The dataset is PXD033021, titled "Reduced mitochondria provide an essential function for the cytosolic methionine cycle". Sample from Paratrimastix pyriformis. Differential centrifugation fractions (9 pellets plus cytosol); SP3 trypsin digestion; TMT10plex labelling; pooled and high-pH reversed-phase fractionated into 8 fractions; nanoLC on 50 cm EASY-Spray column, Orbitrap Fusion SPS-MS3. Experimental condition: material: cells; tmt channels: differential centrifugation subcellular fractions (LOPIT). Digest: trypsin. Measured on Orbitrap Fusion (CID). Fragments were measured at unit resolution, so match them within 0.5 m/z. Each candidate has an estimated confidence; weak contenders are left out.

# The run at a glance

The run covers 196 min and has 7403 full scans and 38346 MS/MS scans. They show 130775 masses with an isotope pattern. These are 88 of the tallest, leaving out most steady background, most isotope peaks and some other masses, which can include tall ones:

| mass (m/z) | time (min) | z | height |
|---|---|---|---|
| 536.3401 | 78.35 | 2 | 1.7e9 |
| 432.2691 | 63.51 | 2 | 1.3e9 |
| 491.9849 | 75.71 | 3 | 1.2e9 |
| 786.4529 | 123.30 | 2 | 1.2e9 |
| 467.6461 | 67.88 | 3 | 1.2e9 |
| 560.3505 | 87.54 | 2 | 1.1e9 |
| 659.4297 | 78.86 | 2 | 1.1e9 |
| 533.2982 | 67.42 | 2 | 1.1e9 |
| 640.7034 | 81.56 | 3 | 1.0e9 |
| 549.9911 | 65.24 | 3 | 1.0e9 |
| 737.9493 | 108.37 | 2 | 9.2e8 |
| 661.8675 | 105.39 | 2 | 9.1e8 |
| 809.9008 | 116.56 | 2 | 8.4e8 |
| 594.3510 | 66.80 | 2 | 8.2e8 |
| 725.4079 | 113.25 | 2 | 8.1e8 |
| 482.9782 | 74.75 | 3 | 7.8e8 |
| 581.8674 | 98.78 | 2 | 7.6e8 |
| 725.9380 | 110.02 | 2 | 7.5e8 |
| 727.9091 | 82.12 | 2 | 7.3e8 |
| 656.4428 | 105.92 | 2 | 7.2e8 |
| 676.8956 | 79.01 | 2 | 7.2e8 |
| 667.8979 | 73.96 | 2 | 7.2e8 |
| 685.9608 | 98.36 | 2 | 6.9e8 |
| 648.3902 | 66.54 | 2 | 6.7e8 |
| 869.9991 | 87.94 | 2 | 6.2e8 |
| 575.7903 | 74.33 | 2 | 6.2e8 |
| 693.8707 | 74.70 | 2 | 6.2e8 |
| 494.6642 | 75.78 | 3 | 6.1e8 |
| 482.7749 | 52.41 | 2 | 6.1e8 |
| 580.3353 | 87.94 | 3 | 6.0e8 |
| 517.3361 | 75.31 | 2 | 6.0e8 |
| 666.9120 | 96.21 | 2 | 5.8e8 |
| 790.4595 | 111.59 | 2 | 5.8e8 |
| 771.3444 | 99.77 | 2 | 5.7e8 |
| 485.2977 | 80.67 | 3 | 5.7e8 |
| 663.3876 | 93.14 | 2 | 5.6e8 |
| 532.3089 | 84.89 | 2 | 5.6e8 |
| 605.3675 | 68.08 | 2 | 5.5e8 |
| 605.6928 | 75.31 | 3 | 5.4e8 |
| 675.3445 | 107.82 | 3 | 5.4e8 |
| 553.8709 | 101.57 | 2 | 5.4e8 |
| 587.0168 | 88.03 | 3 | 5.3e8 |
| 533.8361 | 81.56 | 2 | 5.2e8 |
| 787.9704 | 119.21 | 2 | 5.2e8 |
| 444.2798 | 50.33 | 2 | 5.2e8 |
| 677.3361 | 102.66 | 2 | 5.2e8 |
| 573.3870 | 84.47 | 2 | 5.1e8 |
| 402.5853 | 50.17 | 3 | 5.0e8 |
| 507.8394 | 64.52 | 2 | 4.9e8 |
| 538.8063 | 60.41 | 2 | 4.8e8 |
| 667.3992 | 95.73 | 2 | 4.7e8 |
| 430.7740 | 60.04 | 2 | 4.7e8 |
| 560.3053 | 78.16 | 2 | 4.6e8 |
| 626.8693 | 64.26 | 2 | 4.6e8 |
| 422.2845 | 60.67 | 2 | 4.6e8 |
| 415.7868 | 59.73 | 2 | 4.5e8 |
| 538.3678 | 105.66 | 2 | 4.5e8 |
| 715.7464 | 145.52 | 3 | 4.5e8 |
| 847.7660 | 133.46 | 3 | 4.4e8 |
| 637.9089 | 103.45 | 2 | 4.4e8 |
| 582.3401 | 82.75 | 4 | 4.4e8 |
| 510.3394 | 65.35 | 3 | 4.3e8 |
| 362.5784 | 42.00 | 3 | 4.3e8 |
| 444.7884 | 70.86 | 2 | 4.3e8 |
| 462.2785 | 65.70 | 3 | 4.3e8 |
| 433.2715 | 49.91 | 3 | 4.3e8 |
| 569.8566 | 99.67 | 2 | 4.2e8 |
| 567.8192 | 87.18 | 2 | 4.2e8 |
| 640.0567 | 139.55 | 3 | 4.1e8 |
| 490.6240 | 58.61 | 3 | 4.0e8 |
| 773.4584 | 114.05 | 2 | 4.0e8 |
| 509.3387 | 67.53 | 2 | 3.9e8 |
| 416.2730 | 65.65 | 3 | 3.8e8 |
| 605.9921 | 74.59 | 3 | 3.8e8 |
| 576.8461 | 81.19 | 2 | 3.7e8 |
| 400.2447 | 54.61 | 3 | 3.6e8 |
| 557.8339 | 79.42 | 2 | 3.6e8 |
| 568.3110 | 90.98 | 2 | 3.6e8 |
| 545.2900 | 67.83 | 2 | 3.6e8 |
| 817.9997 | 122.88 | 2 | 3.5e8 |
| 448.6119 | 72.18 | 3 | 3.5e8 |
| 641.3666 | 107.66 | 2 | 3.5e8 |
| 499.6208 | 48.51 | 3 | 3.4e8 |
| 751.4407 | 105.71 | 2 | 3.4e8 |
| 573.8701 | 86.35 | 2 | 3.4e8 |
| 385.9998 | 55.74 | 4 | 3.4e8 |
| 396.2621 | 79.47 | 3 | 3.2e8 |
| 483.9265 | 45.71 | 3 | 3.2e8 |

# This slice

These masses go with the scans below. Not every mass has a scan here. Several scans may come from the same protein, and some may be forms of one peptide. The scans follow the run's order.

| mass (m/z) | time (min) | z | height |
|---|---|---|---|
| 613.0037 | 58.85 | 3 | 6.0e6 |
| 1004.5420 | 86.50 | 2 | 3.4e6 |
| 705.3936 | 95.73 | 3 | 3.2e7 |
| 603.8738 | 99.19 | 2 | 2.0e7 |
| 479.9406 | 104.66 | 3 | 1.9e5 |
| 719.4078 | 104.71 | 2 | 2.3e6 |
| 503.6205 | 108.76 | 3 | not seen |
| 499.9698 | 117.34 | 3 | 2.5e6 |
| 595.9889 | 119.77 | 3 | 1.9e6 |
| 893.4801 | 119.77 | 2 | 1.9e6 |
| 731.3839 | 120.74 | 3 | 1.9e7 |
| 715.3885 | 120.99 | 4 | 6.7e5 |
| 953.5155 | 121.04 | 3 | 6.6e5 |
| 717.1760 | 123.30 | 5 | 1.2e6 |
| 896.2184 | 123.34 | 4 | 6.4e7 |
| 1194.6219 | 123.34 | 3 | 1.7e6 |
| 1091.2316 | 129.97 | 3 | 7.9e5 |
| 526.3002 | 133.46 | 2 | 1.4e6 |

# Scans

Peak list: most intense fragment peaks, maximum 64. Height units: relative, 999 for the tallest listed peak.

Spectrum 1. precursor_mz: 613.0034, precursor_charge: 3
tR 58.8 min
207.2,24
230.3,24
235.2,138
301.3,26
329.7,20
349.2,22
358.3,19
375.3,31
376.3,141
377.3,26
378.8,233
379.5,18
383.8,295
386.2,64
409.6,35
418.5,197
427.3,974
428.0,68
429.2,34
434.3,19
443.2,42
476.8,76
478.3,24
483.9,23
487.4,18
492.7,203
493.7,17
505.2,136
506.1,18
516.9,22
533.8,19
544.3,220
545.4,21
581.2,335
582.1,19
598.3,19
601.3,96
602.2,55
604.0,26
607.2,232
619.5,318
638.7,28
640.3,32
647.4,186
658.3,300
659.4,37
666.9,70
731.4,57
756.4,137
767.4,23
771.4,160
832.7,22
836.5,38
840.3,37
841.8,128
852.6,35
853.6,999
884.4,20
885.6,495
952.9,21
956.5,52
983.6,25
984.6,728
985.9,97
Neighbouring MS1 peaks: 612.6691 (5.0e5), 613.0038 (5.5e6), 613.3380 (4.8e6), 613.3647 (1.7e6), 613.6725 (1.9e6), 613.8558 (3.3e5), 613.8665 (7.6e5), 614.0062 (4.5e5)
Call: [TMT6plex]-GAADGGLNVPHNEK[TMT6plex]
Reliability: near certain
Competing matches: nothing close
From: 60S ribosomal protein L5 (PAPYR_5505, A0ABQ8UHN3)
Fragment ions: y1 at 376.3, y4++ at 378.8, b7++ at 386.2, y5++ at 427.3, b8++ at 443.2, y6++ at 476.8, b9-H2O++ at 483.9, b9++ at 492.7, y2 at 505.2, y2 13C at 506.1, b4 at 544.3, b4 13C at 545.4, precursor-H2O+++ at 607.2, b6-H2O at 640.3, y10++ at 647.4, b6 at 658.3, b6 13C at 659.4, b12++ at 666.9, y4 at 756.4, b7 at 771.4, y5-NH3 at 836.5, y5 at 853.6, b8 at 885.6, b9 at 984.6

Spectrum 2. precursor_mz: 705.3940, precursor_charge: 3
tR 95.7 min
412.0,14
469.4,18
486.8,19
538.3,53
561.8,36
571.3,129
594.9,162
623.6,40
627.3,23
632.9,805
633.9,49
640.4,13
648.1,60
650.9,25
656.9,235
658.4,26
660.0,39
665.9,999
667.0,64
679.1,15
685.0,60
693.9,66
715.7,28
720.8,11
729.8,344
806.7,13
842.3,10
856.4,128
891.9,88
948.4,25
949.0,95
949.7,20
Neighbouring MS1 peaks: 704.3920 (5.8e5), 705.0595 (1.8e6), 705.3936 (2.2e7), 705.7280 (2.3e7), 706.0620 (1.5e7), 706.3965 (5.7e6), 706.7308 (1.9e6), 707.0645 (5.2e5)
Call: [TMT6plex]-NLHLDDK[TMT6plex]YPGVANVT
Reliability: near certain
Competing matches: nothing close
From: 60S ribosomal protein L5 (PAPYR_5505, A0ABQ8UHN3)
Fragment ions: b11+++ at 571.3, b12+++ at 594.9, b13+++ at 632.9, b7++ at 648.1, b14+++ at 665.9, b8++ at 729.8, b11++ at 856.4, b12++ at 891.9, b13++ at 949.0

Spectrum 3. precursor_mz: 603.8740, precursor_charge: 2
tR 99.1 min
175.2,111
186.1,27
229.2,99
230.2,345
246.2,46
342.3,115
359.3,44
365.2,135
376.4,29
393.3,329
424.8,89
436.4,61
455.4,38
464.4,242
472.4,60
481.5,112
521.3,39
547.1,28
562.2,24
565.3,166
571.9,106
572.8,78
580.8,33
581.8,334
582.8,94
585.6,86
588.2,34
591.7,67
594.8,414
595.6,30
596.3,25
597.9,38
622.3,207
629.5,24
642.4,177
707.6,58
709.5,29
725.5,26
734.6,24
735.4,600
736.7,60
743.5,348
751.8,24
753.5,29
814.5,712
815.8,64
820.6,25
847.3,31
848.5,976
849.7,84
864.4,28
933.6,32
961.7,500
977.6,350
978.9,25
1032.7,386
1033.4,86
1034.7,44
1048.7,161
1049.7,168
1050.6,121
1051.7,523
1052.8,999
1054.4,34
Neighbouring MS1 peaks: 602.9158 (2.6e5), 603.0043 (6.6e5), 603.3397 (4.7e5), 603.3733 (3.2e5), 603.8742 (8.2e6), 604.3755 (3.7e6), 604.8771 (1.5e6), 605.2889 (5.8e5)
Call: [TMT6plex]-YATGLLLAR
Reliability: near certain
Competing matches: nothing close
From: 60S ribosomal protein L5 (PAPYR_5505, A0ABQ8UHN3)
Fragment ions: y1 at 175.2, y2-NH3 at 229.2, y2 at 246.2, y3-NH3 at 342.3, y3 at 359.3, a1 at 365.2, b1 at 393.3, a2 at 436.4, y4-NH3 at 455.4, b2 at 464.4, y4 at 472.4, b3 at 565.3, y5 at 585.6, precursor-H2O++ at 594.8, b4 at 622.3, y6 at 642.4, y7-H2O at 725.5, b5 at 735.4, y7 at 743.5, y8 at 814.5, a6 at 820.6, b6 at 848.5, a7 at 933.6, b7 at 961.7, b8 at 1032.7

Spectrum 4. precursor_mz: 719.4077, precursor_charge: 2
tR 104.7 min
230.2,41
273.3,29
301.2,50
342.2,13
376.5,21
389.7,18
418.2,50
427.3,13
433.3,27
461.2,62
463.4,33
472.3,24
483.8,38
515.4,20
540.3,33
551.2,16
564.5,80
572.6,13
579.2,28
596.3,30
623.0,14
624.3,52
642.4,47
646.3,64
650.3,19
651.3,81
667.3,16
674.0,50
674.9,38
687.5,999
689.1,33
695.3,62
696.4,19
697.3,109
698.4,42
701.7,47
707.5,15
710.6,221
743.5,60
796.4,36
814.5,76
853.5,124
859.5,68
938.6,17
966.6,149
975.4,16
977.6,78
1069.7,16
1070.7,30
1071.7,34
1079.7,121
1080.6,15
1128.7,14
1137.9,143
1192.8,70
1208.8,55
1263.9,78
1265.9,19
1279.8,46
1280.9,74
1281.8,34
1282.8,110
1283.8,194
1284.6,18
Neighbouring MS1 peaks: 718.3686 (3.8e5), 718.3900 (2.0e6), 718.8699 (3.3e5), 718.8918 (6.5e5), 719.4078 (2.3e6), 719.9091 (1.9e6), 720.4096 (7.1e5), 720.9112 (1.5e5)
Relative to scan 3, this peptide measures about 231.07 Da heavier. Recurring here: that scan's y4, y6, y7 and y8. Moved by the same mass: scan 3's b1 to 624.3 (b3 here), b2 to 695.3 (b4 here), b3 to 796.4 (b5 here), b4 to 853.5 (b6 here), b5 to 966.6 (b7 here).
Call: [TMT6plex]-AC[Carbamidomethyl]YATGLLLAR
Reliability: near certain
Competing matches: nothing close
From: 60S ribosomal protein L5 (PAPYR_5505, A0ABQ8UHN3)
Fragment ions: a1 at 273.3, b1 at 301.2, a2 at 433.3, b2 at 461.2, y4 at 472.3, a3 at 596.3, b3 at 624.3, y6 at 642.4, b4 at 695.3, b4 13C at 696.4, precursor-H2O++ at 710.6, y7 at 743.5, b5 at 796.4, y8 at 814.5, b6 at 853.5, b7 at 966.6, y9 at 977.6, b8 at 1079.7, b8 13C at 1080.6, y10 at 1137.9, b9 at 1192.8, b10 at 1263.9

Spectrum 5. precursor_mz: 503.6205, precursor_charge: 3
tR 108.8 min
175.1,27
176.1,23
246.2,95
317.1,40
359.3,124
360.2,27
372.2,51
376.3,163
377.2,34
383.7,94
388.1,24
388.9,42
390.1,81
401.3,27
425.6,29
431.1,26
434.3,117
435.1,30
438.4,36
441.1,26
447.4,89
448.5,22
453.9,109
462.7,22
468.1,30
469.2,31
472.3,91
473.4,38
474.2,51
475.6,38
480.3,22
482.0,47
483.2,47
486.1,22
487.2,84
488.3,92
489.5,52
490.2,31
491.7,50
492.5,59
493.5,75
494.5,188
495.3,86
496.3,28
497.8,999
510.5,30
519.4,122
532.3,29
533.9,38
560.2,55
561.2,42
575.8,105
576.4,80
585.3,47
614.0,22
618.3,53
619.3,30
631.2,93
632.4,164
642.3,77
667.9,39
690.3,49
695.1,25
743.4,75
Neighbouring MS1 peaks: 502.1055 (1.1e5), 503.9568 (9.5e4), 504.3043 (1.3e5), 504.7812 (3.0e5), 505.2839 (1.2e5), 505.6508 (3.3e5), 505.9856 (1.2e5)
Against scan 4, this peptide measures about 71.04 Da heavier. Shared peaks include scan 4's y4 and y7. Shifted by that mass: scan 4's b2 to 532.3 (b3 here).
Call: [TMT6plex]-AAC[Carbamidomethyl]YATGLLLAR
Reliability: near certain
Competing matches: nothing close
From: 60S ribosomal protein L5 (PAPYR_5505, A0ABQ8UHN3)
Fragment ions: y1 at 175.1, y2 at 246.2, y3 at 359.3, y3 13C at 360.2, b5++ at 383.7, b6++ at 434.3, b7-H2O++ at 453.9, y4 at 472.3, y4 13C at 473.4, precursor-H2O+++ at 497.8, b8++ at 519.4, b3 at 532.3, b9++ at 575.8, y5 at 585.3, b10++ at 632.4, y7 at 743.4

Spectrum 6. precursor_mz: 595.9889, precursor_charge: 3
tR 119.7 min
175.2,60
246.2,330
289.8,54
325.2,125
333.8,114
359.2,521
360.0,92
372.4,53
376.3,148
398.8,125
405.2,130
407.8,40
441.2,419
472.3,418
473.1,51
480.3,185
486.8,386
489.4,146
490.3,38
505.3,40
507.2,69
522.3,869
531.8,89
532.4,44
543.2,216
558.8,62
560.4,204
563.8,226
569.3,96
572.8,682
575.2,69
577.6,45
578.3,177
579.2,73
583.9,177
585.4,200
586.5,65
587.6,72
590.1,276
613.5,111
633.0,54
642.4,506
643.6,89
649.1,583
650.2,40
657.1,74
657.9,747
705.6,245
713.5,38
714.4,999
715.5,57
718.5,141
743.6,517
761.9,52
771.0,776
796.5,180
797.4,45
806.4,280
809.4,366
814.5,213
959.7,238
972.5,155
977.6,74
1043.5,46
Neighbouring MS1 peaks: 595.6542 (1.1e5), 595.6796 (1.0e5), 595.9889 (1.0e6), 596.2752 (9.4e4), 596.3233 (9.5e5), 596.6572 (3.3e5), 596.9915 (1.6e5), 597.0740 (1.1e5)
Against scan 5, this peptide measures about 277.11 Da heavier. The peaks in common include scan 5's y1, y2, y3, y4, y5 and y7. Shifted by that mass, divided by the ion's charge: scan 5's b3 to 809.4 (b5 here), b5++ to 522.3 (b7++ here), b6++ to 572.8 (b8++ here), b8++ to 657.9 (b10++ here), b9++ to 714.4 (b11++ here).
Call: [TMT6plex]-NYAAC[Carbamidomethyl]YATGLLLAR
Reliability: near certain
Competing matches: nothing close
From: 60S ribosomal protein L5 (PAPYR_5505, A0ABQ8UHN3)
Fragment ions: y1 at 175.2, y2 at 246.2, b4++ at 325.2, y3 at 359.2, y7++ at 372.4, y8-H2O++ at 398.8, b5++ at 405.2, y8++ at 407.8, y4 at 472.3, y9-H2O++ at 480.3, b6++ at 486.8, y9++ or b2-H2O at 489.4, b2 at 507.2, b7++ at 522.3, b3-H2O or y10-H2O++ at 560.4, b8-H2O++ at 563.8, y10++ at 569.3, b8++ at 572.8, b3 at 578.3, b3 13C at 579.2, y5 at 585.4, y5 13C at 586.5, precursor-H2O+++ at 590.1, y6 at 642.4, b10-H2O++ at 649.1, b10++ at 657.9, b11-H2O++ at 705.6, b11++ at 714.4, y7 at 743.6, b12-H2O++ at 761.9, b12++ at 771.0, y8-H2O at 796.5, y8-H2O 13C at 797.4, b13++ at 806.4, b5 at 809.4, y8 at 814.5, b6 at 972.5, y9 at 977.6, b7 at 1043.5

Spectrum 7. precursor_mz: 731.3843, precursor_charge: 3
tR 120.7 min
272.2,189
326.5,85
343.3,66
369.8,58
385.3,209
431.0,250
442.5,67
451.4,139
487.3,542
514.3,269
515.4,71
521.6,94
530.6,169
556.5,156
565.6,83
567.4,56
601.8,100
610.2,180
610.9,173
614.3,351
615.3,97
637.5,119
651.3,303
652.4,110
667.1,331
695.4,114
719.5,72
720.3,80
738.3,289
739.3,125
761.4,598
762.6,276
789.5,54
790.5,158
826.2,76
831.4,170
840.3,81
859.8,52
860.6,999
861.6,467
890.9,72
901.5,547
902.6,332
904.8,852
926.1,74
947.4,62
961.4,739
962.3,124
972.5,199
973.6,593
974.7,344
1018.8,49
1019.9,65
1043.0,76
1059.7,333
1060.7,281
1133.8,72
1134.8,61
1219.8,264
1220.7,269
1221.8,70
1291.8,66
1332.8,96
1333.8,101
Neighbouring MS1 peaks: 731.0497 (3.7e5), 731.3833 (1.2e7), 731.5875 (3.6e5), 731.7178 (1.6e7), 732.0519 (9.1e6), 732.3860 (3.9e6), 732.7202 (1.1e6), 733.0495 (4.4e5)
Call: [TMT6plex]-IVGDFVLC[Carbamidomethyl]SAYSHELPR
Reliability: near certain
Competing matches: nothing close
From: 60S ribosomal protein L5 (PAPYR_5505, A0ABQ8UHN3)
Fragment ions: y2 at 272.2, b1 at 343.3, y6++ at 369.8, y3 at 385.3, b6++ at 431.0, y7++ at 451.4, y4 at 514.3, y4 13C at 515.4, y9++ at 530.6, y14+++ at 565.6, b8++ at 567.4, y10++ at 610.2, b4 at 614.3, b4 13C at 615.3, b10-H2O++ at 637.5, y5 at 651.3, y5 13C at 652.4, y11++ at 667.1, y6-H2O at 720.3, y6 at 738.3, y6 13C at 739.3, b5 at 761.4, b5 13C at 762.6, b13++ at 840.3, b6 at 860.6, b6 13C at 861.6, y7 at 901.5, y7 13C at 902.6, b14++ at 904.8, b15++ at 961.4, y8 at 972.5, b7 at 973.6, b7 13C at 974.7, y9 at 1059.7, y9 13C at 1060.7, b8 at 1133.8, b8 13C at 1134.8, b9 at 1220.7, b9 13C at 1221.8, b10 at 1291.8, y11 at 1332.8

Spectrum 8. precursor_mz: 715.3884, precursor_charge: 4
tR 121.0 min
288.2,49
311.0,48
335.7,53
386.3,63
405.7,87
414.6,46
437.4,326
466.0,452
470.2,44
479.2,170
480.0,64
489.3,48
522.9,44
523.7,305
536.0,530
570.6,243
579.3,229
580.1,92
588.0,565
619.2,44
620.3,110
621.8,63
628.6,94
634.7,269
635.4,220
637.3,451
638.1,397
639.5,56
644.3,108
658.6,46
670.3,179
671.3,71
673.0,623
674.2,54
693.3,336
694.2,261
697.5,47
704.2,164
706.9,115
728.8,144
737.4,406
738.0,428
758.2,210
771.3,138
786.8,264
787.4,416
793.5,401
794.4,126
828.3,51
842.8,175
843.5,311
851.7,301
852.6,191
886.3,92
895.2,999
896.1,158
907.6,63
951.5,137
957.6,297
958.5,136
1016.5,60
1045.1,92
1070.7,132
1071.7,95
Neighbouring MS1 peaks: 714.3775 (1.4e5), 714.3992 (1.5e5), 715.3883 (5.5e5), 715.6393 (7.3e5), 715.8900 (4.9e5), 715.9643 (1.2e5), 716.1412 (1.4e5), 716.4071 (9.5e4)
Call: [TMT6plex]-GVANVTGEISEVEAVEDGPRPFK[TMT6plex]
Reliability: near certain
Competing matches: nothing close
From: 60S ribosomal protein L5 (PAPYR_5505, A0ABQ8UHN3)
Fragment ions: y3++ at 311.0, b2 at 386.3, y5++ at 437.4, y6++ at 466.0, y8++ at 588.0, y3 at 620.3, y15+++ or b11-H2O++ at 634.7, y9++ at 637.3, b11++ at 644.3, b5 at 670.3, b5 13C at 671.3, y10++ at 673.0, b12++ at 693.3, y11++ at 737.4, b13++ at 758.2, b6 at 771.3, y12++ at 787.4, b14++ at 793.5, b7 at 828.3, y13++ at 851.7, y14++ at 895.2, b16++ at 907.6, y15++ at 951.5, b8 at 957.6, b8 13C at 958.5, b9 at 1070.7, b9 13C at 1071.7

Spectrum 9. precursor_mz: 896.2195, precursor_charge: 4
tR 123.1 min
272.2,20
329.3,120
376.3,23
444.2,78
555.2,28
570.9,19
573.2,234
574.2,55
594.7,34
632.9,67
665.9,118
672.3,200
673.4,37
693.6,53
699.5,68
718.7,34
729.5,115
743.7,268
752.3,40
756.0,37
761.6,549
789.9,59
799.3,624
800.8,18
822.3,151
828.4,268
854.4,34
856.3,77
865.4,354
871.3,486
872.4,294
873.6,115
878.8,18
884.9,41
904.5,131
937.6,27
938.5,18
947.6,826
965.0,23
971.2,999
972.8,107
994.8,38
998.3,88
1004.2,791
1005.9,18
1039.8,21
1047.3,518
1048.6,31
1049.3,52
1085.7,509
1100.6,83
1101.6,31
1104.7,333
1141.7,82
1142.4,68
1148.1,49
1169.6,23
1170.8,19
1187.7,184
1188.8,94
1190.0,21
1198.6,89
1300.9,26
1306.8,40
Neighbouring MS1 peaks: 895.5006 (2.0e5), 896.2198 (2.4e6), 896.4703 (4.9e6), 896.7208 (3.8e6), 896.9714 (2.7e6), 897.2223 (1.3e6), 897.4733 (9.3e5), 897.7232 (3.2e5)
Call: [TMT6plex]-NLHLDDK[TMT6plex]YPGVANVTGEISEVEAVEDGPR
Reliability: near certain
Competing matches: nothing close
From: 60S ribosomal protein L5 (PAPYR_5505, A0ABQ8UHN3)
Fragment ions: y2 at 272.2, y3 at 329.3, y4 at 444.2, y5-H2O at 555.2, y5 at 573.2, y5 13C at 574.2, b14+++ at 665.9, y6 at 672.3, y6 13C at 673.4, b8++ at 729.5, y14++ or y7 at 743.7, b17+++ at 761.6, b18+++ at 799.3, b5 or b19-H2O+++ at 822.3, b19+++ at 828.4, y8-H2O at 854.4, b20+++ at 871.3, b21+++ at 904.5, b6 at 937.6, b6 13C at 938.5, b22+++ at 947.6, b23+++ or y9 at 971.2, b14++ at 998.3, b24+++ at 1004.2, b25+++ at 1047.3, b15++ at 1048.6, b26+++ at 1085.7, y10 at 1100.6, y10 13C at 1101.6, b27+++ at 1104.7, b17++ at 1141.7, y11-H2O at 1169.6, y11-H2O 13C at 1170.8, y11 at 1187.7, y11 13C at 1188.8, b18++ at 1198.6

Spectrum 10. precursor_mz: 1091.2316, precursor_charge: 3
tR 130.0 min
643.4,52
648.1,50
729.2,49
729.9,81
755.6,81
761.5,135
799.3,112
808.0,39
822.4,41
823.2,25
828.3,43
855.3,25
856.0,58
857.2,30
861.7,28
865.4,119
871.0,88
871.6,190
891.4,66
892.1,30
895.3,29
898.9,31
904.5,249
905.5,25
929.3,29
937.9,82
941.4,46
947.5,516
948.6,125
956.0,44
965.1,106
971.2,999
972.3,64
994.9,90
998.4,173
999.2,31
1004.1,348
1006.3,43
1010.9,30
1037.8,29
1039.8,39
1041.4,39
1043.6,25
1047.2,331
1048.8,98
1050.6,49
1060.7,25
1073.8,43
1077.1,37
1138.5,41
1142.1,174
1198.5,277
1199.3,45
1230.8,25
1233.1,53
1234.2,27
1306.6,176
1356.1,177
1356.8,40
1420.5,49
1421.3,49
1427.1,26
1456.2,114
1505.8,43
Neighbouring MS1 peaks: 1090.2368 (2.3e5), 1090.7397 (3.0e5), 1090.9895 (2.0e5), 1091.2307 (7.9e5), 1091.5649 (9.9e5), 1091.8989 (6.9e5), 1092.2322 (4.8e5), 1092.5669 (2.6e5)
Relative to scan 9, the neutral mass is about 310.18 Da lighter. Recurring here: that scan's b17+++, b18++, b18+++, b20+++, b21+++, b22+++, b24+++ and b25+++.
Call: [TMT6plex]-NLHLDDK[TMT6plex]YPGVANVTGEISEVEAVED
Reliability: near certain
Competing matches: nothing close
From: 60S ribosomal protein L5 (PAPYR_5505, A0ABQ8UHN3)
Fragment ions: b8++ at 729.9, b17+++ at 761.5, b18+++ at 799.3, b5 at 822.4, b20+++ at 871.6, b21+++ at 904.5, b22+++ at 947.5, b23+++ at 971.2, b14++ at 998.4, b24+++ at 1004.1, b25+++ at 1047.2, b15++ at 1048.8, b16++ at 1077.1, b18++ at 1198.5, b20++ at 1306.6, b21++ at 1356.1, b22++ at 1420.5

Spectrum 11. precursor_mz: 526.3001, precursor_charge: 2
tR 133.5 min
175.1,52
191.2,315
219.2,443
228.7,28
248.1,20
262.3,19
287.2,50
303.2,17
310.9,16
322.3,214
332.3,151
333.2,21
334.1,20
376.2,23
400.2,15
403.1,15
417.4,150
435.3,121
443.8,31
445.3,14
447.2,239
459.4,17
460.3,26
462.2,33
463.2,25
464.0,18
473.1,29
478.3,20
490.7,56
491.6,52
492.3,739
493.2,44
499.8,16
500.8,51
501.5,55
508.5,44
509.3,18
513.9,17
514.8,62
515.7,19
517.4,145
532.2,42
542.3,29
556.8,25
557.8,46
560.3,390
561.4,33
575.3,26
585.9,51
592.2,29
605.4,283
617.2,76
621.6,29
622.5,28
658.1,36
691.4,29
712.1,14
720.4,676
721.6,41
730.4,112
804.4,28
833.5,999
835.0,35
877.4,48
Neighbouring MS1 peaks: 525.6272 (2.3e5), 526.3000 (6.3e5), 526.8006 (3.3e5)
Call: AFLDIGLFR
Reliability: near certain
Competing matches: nothing close
From: 60S ribosomal protein L5 (PAPYR_5505, A0ABQ8UHN3)
Fragment ions: y1 at 175.1, a2 at 191.2, b2 at 219.2, y2 at 322.3, b3 at 332.3, y7++ at 417.4, y3 at 435.3, b4 at 447.2, y4 at 492.3, y4 13C at 493.2, precursor-H2O++ at 517.4, b5-H2O at 542.3, b5 at 560.3, b5 13C at 561.4, y5 at 605.4, y6 at 720.4, b7 at 730.4, y7 at 833.5

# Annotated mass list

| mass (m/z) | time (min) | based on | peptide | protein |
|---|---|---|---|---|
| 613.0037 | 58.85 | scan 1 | [TMT6plex]-GAADGGLNVPHNEK[TMT6plex] | 60S ribosomal protein L5 (A0ABQ8UHN3) |
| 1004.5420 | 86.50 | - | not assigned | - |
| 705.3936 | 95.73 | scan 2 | [TMT6plex]-NLHLDDK[TMT6plex]YPGVANVT | 60S ribosomal protein L5 (A0ABQ8UHN3) |
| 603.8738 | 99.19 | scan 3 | [TMT6plex]-YATGLLLAR | 60S ribosomal protein L5 (A0ABQ8UHN3) |
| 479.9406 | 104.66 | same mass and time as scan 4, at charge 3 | [TMT6plex]-AC[Carbamidomethyl]YATGLLLAR | 60S ribosomal protein L5 (A0ABQ8UHN3) |
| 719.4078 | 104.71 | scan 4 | [TMT6plex]-AC[Carbamidomethyl]YATGLLLAR | 60S ribosomal protein L5 (A0ABQ8UHN3) |
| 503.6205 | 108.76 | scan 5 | [TMT6plex]-AAC[Carbamidomethyl]YATGLLLAR | 60S ribosomal protein L5 (A0ABQ8UHN3) |
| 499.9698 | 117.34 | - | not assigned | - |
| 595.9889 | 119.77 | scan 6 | [TMT6plex]-NYAAC[Carbamidomethyl]YATGLLLAR | 60S ribosomal protein L5 (A0ABQ8UHN3) |
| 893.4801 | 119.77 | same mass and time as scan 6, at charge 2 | [TMT6plex]-NYAAC[Carbamidomethyl]YATGLLLAR | 60S ribosomal protein L5 (A0ABQ8UHN3) |
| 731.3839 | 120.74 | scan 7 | [TMT6plex]-IVGDFVLC[Carbamidomethyl]SAYSHELPR | 60S ribosomal protein L5 (A0ABQ8UHN3) |
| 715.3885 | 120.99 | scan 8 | [TMT6plex]-GVANVTGEISEVEAVEDGPRPFK[TMT6plex] | 60S ribosomal protein L5 (A0ABQ8UHN3) |
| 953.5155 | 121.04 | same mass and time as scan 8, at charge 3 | [TMT6plex]-GVANVTGEISEVEAVEDGPRPFK[TMT6plex] | 60S ribosomal protein L5 (A0ABQ8UHN3) |
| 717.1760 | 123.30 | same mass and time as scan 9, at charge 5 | [TMT6plex]-NLHLDDK[TMT6plex]YPGVANVTGEISEVEAVEDGPR | 60S ribosomal protein L5 (A0ABQ8UHN3) |
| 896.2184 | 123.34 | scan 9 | [TMT6plex]-NLHLDDK[TMT6plex]YPGVANVTGEISEVEAVEDGPR | 60S ribosomal protein L5 (A0ABQ8UHN3) |
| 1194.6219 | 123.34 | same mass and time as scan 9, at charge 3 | [TMT6plex]-NLHLDDK[TMT6plex]YPGVANVTGEISEVEAVEDGPR | 60S ribosomal protein L5 (A0ABQ8UHN3) |
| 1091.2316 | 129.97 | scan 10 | [TMT6plex]-NLHLDDK[TMT6plex]YPGVANVTGEISEVEAVED | 60S ribosomal protein L5 (A0ABQ8UHN3) |
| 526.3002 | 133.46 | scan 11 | AFLDIGLFR | 60S ribosomal protein L5 (A0ABQ8UHN3) |

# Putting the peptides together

- Scans 1, 2, 3, 4, 5, 6, 7, 8, 9, 10 and 11: 11 peptides of 60S ribosomal protein L5 (PAPYR_5505, A0ABQ8UHN3). These scans cover residues 229-245, 254-267, 272-312 and 325-338 of its 472 residues.